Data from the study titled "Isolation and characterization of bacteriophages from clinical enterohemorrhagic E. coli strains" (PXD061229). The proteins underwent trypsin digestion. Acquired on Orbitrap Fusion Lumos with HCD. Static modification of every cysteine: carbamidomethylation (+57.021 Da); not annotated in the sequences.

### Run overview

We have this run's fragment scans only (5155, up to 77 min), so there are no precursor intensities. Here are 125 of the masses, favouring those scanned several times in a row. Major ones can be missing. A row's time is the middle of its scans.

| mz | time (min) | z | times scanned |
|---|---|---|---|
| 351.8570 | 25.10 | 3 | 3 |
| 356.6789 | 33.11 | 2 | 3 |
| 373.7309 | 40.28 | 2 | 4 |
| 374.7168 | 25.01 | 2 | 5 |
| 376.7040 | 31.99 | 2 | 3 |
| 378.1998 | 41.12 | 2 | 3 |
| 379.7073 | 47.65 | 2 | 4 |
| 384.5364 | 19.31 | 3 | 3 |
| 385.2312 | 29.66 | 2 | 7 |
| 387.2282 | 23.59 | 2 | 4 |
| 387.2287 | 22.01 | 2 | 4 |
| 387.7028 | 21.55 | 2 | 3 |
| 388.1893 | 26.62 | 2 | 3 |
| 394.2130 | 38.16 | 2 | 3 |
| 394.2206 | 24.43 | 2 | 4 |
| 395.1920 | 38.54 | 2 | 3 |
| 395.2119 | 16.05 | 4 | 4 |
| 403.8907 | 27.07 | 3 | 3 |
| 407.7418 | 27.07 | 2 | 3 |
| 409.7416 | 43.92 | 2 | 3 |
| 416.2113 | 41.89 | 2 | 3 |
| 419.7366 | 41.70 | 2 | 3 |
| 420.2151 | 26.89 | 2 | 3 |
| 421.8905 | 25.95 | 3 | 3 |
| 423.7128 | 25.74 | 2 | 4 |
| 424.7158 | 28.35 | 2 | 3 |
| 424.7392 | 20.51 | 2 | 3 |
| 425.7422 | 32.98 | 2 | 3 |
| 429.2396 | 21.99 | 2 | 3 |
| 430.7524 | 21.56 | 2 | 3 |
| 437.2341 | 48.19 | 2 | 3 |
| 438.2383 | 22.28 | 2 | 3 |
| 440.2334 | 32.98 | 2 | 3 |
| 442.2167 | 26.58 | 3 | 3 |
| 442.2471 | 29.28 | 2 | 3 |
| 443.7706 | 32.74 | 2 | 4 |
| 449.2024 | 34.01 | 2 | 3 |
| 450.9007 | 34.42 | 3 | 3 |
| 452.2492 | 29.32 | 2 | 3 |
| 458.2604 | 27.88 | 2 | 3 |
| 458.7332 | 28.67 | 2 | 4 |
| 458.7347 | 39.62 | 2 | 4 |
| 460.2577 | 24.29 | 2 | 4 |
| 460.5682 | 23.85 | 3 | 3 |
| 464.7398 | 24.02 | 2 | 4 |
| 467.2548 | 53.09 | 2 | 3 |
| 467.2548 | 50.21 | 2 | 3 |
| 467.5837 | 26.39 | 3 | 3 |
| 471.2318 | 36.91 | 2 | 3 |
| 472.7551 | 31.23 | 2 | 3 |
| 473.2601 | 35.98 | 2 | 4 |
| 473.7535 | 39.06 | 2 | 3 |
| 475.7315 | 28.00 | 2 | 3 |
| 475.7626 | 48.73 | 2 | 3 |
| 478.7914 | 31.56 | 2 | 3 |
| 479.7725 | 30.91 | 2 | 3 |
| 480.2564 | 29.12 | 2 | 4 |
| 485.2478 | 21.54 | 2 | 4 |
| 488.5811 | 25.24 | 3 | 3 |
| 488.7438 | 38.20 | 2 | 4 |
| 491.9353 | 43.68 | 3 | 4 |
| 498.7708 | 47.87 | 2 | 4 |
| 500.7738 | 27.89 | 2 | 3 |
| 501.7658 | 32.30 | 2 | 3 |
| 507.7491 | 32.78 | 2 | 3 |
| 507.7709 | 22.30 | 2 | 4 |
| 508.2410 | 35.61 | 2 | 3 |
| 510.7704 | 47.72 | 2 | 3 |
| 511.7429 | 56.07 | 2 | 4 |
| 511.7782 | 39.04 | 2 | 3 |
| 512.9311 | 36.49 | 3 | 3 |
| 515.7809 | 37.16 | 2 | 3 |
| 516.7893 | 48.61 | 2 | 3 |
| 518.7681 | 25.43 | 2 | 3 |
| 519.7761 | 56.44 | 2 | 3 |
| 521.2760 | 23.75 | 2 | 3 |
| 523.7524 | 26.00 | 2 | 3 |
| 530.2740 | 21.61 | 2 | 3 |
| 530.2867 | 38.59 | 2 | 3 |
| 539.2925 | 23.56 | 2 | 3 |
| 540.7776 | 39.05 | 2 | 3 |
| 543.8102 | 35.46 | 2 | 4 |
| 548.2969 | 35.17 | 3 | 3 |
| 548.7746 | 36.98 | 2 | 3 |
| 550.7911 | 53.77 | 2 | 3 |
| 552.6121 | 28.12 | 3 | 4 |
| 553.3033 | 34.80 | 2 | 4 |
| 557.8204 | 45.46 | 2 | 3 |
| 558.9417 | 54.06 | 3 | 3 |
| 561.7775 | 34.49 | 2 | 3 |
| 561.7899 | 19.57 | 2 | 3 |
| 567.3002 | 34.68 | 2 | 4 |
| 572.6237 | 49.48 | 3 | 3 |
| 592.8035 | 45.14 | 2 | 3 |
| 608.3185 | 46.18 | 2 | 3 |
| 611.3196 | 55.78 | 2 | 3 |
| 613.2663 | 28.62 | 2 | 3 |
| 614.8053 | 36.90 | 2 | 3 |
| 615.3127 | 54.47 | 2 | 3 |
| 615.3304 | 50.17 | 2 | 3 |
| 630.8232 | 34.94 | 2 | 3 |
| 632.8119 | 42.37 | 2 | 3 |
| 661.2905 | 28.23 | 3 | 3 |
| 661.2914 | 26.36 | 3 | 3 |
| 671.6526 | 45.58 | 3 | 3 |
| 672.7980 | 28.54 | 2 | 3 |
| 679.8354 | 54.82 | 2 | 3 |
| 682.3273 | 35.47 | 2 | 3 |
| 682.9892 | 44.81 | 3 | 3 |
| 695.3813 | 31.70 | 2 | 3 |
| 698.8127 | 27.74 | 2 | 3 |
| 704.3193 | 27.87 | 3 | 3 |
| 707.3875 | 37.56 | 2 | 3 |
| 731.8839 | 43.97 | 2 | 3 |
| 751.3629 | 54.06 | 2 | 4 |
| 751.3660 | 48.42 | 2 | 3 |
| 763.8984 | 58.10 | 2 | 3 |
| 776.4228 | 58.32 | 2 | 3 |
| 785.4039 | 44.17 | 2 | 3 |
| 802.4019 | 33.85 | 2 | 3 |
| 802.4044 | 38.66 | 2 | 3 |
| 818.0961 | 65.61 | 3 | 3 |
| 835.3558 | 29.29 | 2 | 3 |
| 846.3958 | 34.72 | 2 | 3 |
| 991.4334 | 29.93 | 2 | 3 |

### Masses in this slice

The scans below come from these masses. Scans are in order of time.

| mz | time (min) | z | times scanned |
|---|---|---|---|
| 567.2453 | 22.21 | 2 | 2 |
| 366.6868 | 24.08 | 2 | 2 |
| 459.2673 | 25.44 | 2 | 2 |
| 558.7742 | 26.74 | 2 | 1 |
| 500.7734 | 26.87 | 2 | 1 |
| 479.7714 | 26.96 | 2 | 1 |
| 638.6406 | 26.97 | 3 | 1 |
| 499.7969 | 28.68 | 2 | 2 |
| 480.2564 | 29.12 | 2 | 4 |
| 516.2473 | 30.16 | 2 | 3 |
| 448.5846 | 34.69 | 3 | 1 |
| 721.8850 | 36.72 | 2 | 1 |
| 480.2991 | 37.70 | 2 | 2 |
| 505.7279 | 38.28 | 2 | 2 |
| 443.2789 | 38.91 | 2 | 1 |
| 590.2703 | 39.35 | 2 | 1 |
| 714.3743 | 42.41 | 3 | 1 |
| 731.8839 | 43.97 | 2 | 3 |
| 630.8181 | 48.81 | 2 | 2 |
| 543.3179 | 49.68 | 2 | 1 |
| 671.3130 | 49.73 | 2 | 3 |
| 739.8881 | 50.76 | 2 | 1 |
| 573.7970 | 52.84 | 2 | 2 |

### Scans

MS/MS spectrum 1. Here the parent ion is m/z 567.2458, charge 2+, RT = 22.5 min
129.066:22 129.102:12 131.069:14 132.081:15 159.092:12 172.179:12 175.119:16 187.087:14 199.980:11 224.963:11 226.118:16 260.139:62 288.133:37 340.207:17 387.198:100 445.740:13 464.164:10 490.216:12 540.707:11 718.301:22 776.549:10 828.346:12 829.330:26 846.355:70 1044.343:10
Best hit: TWQESDPDR
Conf.: firm, 99%
Other possibilities: n/a
Fragment ions:
mz,ion
159.092,immonium W
175.119,y1
260.139,a2
288.133,b2
387.198,y3
718.301,y6
828.346,y7-18
829.330,y7-17
846.355,y7

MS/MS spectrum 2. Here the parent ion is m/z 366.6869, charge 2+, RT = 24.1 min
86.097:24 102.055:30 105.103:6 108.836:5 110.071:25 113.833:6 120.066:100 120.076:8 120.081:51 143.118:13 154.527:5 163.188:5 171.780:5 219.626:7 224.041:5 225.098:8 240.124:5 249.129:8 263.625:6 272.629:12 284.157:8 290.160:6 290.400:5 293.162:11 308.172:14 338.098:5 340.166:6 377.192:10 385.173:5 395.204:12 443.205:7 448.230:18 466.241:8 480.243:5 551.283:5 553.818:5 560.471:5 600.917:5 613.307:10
Best hit: GLHSAFT
Conf.: good, 90%
Other possibilities: n/a
Fragment ions:
mz,ion
86.097,immonium L/I
102.055,y1-18
110.071,immonium H
120.066,y1
120.081,immonium F
143.118,a2
225.098,int HS
272.629,y5-18^2+
290.160,b3-18
308.172,b3
377.192,b4-18
395.204,b4
443.205,int HSAF
448.230,b5-18
466.241,b5
613.307,b6

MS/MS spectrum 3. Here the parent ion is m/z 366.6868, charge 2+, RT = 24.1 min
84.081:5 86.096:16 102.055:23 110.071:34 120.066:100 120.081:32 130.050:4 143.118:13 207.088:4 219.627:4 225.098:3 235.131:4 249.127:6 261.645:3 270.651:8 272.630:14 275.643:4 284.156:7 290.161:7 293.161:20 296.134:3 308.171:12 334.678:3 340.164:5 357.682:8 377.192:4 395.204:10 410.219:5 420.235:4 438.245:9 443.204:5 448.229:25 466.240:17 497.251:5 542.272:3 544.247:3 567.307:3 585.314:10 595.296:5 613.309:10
Same precursor as scan 2 and at about the same time. Shared peaks include scan 2's b3, b4, b5, b6 and y1.
Best hit: GLHSAFT
Conf.: good, 90%
Other possibilities: n/a
Fragment ions:
mz,ion
86.096,immonium L/I
102.055,y1-18
110.071,immonium H
120.066,y1
120.081,immonium F
143.118,a2
207.088,int HS-18
225.098,int HS
272.630,y5-18^2+
290.161,b3-18
296.134,int HSA
308.171,b3
357.682,precursor-18^2+
377.192,b4-18
395.204,b4
438.245,a5
443.204,int HSAF
448.229,b5-18
466.240,b5
544.247,y5-18
585.314,a6
595.296,b6-18
613.309,b6

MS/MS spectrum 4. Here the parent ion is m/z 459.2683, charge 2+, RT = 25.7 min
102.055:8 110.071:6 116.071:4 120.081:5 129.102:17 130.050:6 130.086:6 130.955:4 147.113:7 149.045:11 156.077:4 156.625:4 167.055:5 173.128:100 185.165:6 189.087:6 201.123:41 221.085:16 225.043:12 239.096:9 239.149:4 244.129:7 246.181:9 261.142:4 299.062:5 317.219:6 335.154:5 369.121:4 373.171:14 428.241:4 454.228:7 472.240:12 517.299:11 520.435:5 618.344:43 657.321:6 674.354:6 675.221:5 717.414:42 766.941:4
Best hit: SLVTAEAVK
Conf.: firm, 99%
Other possibilities: n/a
Fragment ions:
mz,ion
102.055,immonium E
129.102,y1-18
130.086,y1-17
147.113,y1
173.128,a2
201.123,b2
246.181,y2
317.219,y3
373.171,int TAEA
517.299,y5
618.344,y6
717.414,y7

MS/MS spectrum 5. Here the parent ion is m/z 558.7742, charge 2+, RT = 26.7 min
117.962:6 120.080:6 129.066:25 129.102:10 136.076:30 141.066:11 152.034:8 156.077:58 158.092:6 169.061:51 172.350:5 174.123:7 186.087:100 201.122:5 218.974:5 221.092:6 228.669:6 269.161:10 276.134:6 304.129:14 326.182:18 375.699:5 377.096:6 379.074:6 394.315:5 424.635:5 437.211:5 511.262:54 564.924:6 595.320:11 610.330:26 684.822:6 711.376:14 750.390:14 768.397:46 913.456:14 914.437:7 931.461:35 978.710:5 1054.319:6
Best hit: GQYGTVGQGLH
Conf.: firm, 99%
Other possibilities: n/a
Fragment ions:
mz,ion
136.076,immonium Y
156.077,y1
158.092,a2
169.061,b2-17
186.087,b2
201.122,int TV
221.092,int YG
269.161,y2
326.182,y3
375.699,y8-18^2+
437.211,y4-17
511.262,y5
610.330,y6
711.376,y7
750.390,y8-18
768.397,y8
913.456,y9-18
914.437,y9-17
931.461,y9

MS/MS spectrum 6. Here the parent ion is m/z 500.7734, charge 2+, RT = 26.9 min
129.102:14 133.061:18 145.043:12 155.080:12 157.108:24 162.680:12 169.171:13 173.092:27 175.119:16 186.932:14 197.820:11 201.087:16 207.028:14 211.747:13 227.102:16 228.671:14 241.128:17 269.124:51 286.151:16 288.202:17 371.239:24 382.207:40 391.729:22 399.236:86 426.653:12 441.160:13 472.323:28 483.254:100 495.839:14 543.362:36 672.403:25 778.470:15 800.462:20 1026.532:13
Best hit: AEQEAALLR
Conf.: firm, 99%
Other possibilities: n/a
Fragment ions:
mz,ion
157.108,y1-18
173.092,a2
175.119,y1
201.087,b2
288.202,y2
391.729,y7-18^2+
441.160,b4-17
472.323,y4
543.362,y5
672.403,y6
800.462,y7

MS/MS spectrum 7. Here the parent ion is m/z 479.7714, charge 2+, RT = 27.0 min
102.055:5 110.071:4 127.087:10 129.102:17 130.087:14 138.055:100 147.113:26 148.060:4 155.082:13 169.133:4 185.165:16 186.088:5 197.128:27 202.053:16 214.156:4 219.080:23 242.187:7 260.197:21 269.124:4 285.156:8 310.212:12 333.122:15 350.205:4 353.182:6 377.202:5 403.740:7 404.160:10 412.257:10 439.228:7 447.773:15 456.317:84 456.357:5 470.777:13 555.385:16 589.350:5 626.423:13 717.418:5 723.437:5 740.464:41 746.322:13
Best hit: AM[Oxidation]NAVPVLK
Conf.: firm, 99%
Other possibilities: n/a
Fragment ions:
mz,ion
129.102,y1-18
130.087,y1-17
147.113,y1
155.082,b2-64
169.133,int VP-28
186.088,int NA
197.128,int VP
219.080,b2
242.187,y2-18
260.197,y2
269.124,b3-64
285.156,int NAV
310.212,int PVL
333.122,b3
404.160,b4
439.228,b5-64
447.773,precursor-64^2+
456.317,y4
555.385,y5
626.423,y6
723.437,y7-17
740.464,y7

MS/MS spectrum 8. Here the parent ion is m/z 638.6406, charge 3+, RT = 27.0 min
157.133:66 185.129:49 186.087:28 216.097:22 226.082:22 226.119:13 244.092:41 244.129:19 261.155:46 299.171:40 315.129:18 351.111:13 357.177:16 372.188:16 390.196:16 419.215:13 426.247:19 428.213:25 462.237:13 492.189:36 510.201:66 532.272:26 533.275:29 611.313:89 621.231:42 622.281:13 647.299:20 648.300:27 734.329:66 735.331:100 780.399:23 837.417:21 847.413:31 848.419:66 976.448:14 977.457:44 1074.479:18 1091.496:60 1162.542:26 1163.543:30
Best hit: GQPGPQGPAGETGPAGEPGPR
Conf.: good, 90%
Other possibilities: n/a
Fragment ions:
mz,ion
186.087,b2
419.215,y9^2+
426.247,y4
780.399,y8
837.417,y9
847.413,b10
976.448,b11

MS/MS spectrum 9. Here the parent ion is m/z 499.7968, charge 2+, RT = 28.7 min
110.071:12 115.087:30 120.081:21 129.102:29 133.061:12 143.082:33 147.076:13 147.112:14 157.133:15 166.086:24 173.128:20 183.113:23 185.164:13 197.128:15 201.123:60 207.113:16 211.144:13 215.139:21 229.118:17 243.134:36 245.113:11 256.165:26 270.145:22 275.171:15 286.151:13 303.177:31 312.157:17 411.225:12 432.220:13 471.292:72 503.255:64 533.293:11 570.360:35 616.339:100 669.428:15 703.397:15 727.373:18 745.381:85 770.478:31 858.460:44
Best hit: EVTVVPVAGK
Conf.: firm, 99%
Other possibilities: n/a
Fragment ions:
mz,ion
129.102,y1-18
147.112,y1
201.123,a2
229.118,b2
275.171,y3
312.157,b3-18
411.225,b4-18
471.292,y5
570.360,y6
669.428,y7
770.478,y8

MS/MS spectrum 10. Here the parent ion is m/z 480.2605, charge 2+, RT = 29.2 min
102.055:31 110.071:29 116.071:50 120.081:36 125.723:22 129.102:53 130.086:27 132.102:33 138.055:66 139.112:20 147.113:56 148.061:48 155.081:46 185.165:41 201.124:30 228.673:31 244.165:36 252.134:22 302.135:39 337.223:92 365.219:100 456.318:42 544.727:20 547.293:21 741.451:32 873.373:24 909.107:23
Best hit: none found

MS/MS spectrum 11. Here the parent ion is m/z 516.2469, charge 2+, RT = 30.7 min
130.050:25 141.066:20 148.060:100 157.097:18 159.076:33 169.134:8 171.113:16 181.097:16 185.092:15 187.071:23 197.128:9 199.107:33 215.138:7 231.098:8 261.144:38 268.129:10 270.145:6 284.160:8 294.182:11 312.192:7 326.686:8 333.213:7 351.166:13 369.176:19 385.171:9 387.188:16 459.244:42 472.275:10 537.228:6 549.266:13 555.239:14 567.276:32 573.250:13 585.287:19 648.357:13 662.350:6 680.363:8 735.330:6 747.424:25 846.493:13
Best hit: EGVQEDILE
Conf.: tentative, 45%
Other possibilities: n/a
Fragment ions:
mz,ion
130.050,y1-18
148.060,y1
159.076,a2
187.071,b2
261.144,y2
268.129,b3-18

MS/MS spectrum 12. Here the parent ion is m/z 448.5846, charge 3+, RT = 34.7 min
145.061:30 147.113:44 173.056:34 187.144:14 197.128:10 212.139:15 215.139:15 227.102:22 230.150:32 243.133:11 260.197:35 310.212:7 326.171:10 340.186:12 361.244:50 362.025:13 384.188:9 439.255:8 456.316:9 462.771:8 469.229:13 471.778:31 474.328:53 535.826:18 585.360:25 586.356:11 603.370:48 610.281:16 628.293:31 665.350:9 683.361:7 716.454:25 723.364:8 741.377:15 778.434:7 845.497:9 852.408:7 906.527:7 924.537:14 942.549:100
Best hit: GDTKPELELTLK
Conf.: firm, 99%
Other possibilities: n/a
Fragment ions:
mz,ion
145.061,a2
147.113,y1
173.056,b2
187.144,int LT-28
197.128,int LT-18
212.139,int TK-18
215.139,int LT
227.102,int PE
230.150,int TK
243.133,int EL
260.197,y2
340.186,int PEL
361.244,y3
384.188,b4-18
456.316,y4-18
462.771,y8-18^2+
469.229,int PELE
471.778,y8^2+
474.328,y4
535.826,y9^2+
585.360,y5-18
603.370,y5
610.281,b6-18
628.293,b6
683.361,int PELELT
716.454,y6
723.364,b7-18
741.377,b7
845.497,y7
852.408,b8-18
924.537,y8-18
942.549,y8

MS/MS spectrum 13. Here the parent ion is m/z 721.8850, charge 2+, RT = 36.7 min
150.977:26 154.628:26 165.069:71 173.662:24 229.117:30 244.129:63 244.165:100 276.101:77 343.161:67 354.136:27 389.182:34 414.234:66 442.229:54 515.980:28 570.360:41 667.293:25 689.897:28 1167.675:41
Best hit: M[Oxidation]QLENQLAIAAPK
Conf.: fair, 75%
Other possibilities: n/a
Fragment ions:
mz,ion
244.165,y2
276.101,b2
389.182,b3
570.360,y6
1167.675,y11

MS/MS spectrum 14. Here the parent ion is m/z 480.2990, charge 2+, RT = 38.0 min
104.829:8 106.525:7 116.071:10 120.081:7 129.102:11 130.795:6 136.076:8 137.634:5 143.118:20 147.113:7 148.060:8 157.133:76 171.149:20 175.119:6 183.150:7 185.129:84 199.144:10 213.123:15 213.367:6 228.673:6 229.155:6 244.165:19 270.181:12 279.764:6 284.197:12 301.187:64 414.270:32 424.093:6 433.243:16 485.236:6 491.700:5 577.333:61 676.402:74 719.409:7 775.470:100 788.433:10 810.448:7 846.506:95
Best hit: IAVVYIGPK
Conf.: firm, 99%
Other possibilities: n/a
Fragment ions:
mz,ion
129.102,y1-18
136.076,immonium Y
147.113,y1
157.133,a2
171.149,int VV-28
185.129,b2
199.144,int VV
244.165,y2
270.181,int AVV
284.197,b3
301.187,y3
414.270,y4
433.243,int AVVY
577.333,y5
676.402,y6
775.470,y7
846.506,y8

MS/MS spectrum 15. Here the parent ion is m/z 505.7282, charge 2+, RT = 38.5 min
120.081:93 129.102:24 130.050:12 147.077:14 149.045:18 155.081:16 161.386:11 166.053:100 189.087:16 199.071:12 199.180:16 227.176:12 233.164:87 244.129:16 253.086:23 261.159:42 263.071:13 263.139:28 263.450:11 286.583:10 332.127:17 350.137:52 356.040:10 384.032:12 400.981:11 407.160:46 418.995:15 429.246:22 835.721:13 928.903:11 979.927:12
Best hit: IFVDEGPSM[Oxidation]
Conf.: firm, 99%
Other possibilities: n/a
Fragment ions:
mz,ion
120.081,immonium F
155.081,int GP
166.053,y1
189.087,y2-64
233.164,a2
253.086,y2
261.159,b2
332.127,y3-18
350.137,y3
407.160,y4

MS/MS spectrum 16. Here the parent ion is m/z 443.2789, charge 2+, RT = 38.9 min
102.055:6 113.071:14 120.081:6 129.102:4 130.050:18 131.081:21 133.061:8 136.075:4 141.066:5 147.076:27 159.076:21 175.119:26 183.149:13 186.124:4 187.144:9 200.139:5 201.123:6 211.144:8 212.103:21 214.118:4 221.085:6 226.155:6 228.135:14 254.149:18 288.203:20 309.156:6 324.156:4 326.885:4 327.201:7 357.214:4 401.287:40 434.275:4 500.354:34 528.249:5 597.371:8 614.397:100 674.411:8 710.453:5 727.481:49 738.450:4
Best hit: GTLNVLLR
Conf.: firm, 99%
Other possibilities: n/a
Fragment ions:
mz,ion
131.081,a2
141.066,b2-18
159.076,b2
175.119,y1
186.124,int NV-28
200.139,int LN-28
214.118,int NV
228.135,int LN
254.149,b3-18
288.203,y2
327.201,int LNV
401.287,y3
434.275,precursor-18^2+
500.354,y4
597.371,y5-17
614.397,y5
710.453,y6-17
727.481,y6

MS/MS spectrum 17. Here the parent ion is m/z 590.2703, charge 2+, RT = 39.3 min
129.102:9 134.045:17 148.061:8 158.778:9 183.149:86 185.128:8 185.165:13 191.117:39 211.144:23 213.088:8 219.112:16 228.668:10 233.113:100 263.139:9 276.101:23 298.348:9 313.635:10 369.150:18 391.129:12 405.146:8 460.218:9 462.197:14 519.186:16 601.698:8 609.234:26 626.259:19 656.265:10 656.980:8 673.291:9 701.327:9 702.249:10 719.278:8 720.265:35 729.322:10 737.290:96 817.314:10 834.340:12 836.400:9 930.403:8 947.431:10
Best hit: AFNEM[Oxidation]QPIVD
Conf.: firm, 99%
Other possibilities: n/a
Fragment ions:
mz,ion
134.045,y1
183.149,int PI-28
191.117,a2
211.144,int PI
219.112,b2
233.113,y2
276.101,int M[Oxidation]Q
391.129,int NEM[Oxidation]
405.146,int EM[Oxidation]Q
462.197,b4
519.186,int NEM[Oxidation]Q
609.234,b5
673.291,b6-64
701.327,y6-17
719.278,b6-18
720.265,b6-17
737.290,b6
817.314,b7-17
834.340,b7
930.403,b8-17
947.431,b8

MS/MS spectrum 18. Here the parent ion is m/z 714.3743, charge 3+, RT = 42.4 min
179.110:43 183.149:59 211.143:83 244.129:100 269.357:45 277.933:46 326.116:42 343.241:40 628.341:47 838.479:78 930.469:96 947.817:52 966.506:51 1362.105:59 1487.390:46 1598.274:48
Best hit: LPAPGDIHPGQGYPLPGEVAR
Conf.: tentative, 60%
Other possibilities: n/a
Fragment ions:
mz,ion
183.149,a2
211.143,b2
628.341,y6
838.479,y8
930.469,y18^2+

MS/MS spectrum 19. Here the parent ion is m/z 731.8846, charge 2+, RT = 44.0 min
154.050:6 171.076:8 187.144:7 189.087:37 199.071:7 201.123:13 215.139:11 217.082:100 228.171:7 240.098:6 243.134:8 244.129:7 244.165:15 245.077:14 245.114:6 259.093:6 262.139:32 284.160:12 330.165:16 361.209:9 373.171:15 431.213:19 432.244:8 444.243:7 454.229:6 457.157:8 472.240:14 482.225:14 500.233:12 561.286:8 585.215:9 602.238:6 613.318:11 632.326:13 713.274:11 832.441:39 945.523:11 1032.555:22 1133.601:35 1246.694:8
Best hit: SEITSLVTAEAVKD
Conf.: firm, 99%
Other possibilities: n/a
Fragment ions:
mz,ion
187.144,int IT-28
189.087,a2
199.071,b2-18
201.123,int SL
215.139,int IT
217.082,b2
228.171,int VK
243.134,int EI
244.129,y2-18
245.114,y2-17
262.139,y2
330.165,b3
361.209,y3
373.171,int TAEA
431.213,b4
432.244,y4
500.233,b5-18
561.286,y5
613.318,b6-18
632.326,y6
832.441,y8
945.523,y9
1032.555,y10
1133.601,y11
1246.694,y12

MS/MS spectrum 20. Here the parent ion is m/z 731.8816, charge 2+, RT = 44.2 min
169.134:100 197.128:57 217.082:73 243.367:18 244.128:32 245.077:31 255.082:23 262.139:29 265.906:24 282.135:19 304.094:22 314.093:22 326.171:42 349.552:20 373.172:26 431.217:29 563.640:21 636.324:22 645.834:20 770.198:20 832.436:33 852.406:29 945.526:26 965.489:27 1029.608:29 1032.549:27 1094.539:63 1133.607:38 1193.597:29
Same precursor as scan 19 and at about the same time. Recurring here: scan 19's b2, b4, y2, y8, y9, y10 and y11.
Best hit: SEITSLVTAEAVKD
Conf.: good, 90%
Other possibilities: n/a
Fragment ions:
mz,ion
217.082,b2
244.128,y2-18
262.139,y2
373.172,int TAEA
431.217,b4
832.436,y8
945.526,y9
1032.549,y10
1133.607,y11

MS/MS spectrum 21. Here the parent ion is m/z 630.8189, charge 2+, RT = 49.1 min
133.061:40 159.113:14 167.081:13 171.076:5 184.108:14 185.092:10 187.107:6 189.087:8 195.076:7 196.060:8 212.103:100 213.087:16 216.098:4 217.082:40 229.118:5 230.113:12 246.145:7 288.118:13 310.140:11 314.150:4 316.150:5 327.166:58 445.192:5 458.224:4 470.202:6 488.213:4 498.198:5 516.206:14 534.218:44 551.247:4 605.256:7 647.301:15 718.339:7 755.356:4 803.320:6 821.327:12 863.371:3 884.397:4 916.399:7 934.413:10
Best hit: SVEELNTELLN
Conf.: firm, 99%
Other possibilities: n/a
Fragment ions:
mz,ion
133.061,y1
159.113,a2
187.107,b2
229.118,y2-17
246.145,y2
316.150,b3
445.192,b4
755.356,b7-18
884.397,b8-18

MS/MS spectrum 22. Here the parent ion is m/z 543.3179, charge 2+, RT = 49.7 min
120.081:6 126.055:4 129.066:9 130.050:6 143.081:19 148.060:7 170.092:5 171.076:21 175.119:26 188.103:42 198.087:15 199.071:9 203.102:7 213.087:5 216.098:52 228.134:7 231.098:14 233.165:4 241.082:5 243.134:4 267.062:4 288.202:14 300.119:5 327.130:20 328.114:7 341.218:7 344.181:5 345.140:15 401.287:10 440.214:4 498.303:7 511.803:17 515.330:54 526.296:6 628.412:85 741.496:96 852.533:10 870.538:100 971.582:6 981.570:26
Best hit: NTELLNLLR
Conf.: firm, 99%
Other possibilities: n/a
Fragment ions:
mz,ion
175.119,y1
188.103,a2
198.087,b2-18
199.071,b2-17
203.102,int TE-28
213.087,int TE-18
216.098,b2
228.134,int LN
231.098,int TE
243.134,int EL
288.202,y2
327.130,b3-18
328.114,b3-17
341.218,int LLN
344.181,int TEL
345.140,b3
401.287,y3
440.214,b4-18
498.303,y4-17
515.330,y4
628.412,y5
741.496,y6
852.533,y7-18
870.538,y7
971.582,y8

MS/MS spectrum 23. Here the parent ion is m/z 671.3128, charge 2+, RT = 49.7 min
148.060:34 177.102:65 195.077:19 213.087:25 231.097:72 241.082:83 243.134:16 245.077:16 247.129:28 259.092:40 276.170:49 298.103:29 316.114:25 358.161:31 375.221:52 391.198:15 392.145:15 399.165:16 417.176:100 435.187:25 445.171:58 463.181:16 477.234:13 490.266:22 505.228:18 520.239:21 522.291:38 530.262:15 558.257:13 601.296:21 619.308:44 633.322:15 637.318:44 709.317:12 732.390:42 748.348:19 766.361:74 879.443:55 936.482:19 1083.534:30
Best hit: EEGFIEDFKVE
Conf.: firm, 99%
Other possibilities: n/a
Fragment ions:
mz,ion
148.060,y1
231.097,a2
241.082,b2-18
243.134,int IE
245.077,int ED
247.129,y2
259.092,b2
276.170,int FK
298.103,b3-18
316.114,b3
358.161,int IED
375.221,y3
391.198,int DFK
392.145,int EDF
435.187,a4
445.171,b4-18
463.181,b4
490.266,int DFKV
505.228,int FIED
520.239,int EDFK
522.291,y4
558.257,b5-18
619.308,y5-18
637.318,y5
748.348,y6-18
766.361,y6
879.443,y7
1083.534,y9

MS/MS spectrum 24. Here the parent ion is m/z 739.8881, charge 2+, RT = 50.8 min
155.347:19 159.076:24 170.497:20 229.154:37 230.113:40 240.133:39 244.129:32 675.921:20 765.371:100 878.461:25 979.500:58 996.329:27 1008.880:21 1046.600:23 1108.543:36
Best hit: GTVLETLPNTMFR
Conf.: good, 90%
Other possibilities: n/a
Fragment ions:
mz,ion
159.076,b2
240.133,b3-18
765.371,y6
878.461,y7
979.500,y8
1108.543,y9

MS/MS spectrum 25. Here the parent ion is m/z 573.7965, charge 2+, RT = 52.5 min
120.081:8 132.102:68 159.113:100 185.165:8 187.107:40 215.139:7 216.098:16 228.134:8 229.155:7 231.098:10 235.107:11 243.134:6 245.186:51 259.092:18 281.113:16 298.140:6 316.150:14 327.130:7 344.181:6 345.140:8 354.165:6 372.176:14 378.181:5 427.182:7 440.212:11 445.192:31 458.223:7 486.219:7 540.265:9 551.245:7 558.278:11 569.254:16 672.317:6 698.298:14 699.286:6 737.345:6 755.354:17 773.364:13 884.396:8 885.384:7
Against scan 21, this peptide measures about 114.04 Da lighter. The peaks in common include scan 21's b2, b3 and b4. Moved by the same mass: scan 21's y2 to 132.102 (y1 here).
Best hit: SVEELNTELL
Conf.: firm, 99%
Other possibilities: n/a
Fragment ions:
mz,ion
132.102,y1
159.113,a2
187.107,b2
215.139,int EL-28
216.098,int NT
228.134,int LN
231.098,int TE
243.134,int EL
245.186,y2
259.092,int EE
298.140,b3-18
316.150,b3
327.130,int NTE-18
344.181,int TEL
345.140,int NTE
354.165,int EEL-18
372.176,int EEL
427.182,b4-18
445.192,b4
458.223,int ELNT
486.219,int EELN
540.265,b5-18
558.278,b5
672.317,b6
755.354,b7-18
773.364,b7
884.396,b8-18
885.384,b8-17

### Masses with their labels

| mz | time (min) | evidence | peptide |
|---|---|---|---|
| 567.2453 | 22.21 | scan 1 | TWQESDPDR |
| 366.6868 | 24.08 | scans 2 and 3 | GLHSAFT |
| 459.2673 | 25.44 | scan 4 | SLVTAEAVK |
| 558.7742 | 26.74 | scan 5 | GQYGTVGQGLH |
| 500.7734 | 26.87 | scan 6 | AEQEAALLR |
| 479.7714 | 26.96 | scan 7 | AM[Oxidation]NAVPVLK |
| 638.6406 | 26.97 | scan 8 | GQPGPQGPAGETGPAGEPGPR |
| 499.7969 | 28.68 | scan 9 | EVTVVPVAGK |
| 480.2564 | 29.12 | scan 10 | unassigned |
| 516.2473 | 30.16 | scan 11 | EGVQEDILE (only a guess) |
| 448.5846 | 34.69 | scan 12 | GDTKPELELTLK |
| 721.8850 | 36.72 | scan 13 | M[Oxidation]QLENQLAIAAPK (uncertain) |
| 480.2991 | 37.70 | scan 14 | IAVVYIGPK |
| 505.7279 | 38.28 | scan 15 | IFVDEGPSM[Oxidation] |
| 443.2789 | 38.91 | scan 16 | GTLNVLLR |
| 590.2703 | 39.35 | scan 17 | AFNEM[Oxidation]QPIVD |
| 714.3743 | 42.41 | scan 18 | LPAPGDIHPGQGYPLPGEVAR (uncertain) |
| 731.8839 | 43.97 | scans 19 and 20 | SEITSLVTAEAVKD |
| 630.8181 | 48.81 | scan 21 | SVEELNTELLN |
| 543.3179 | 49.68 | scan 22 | NTELLNLLR |
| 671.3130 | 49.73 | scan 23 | EEGFIEDFKVE |
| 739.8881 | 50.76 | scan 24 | GTVLETLPNTMFR |
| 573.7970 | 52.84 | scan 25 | SVEELNTELL |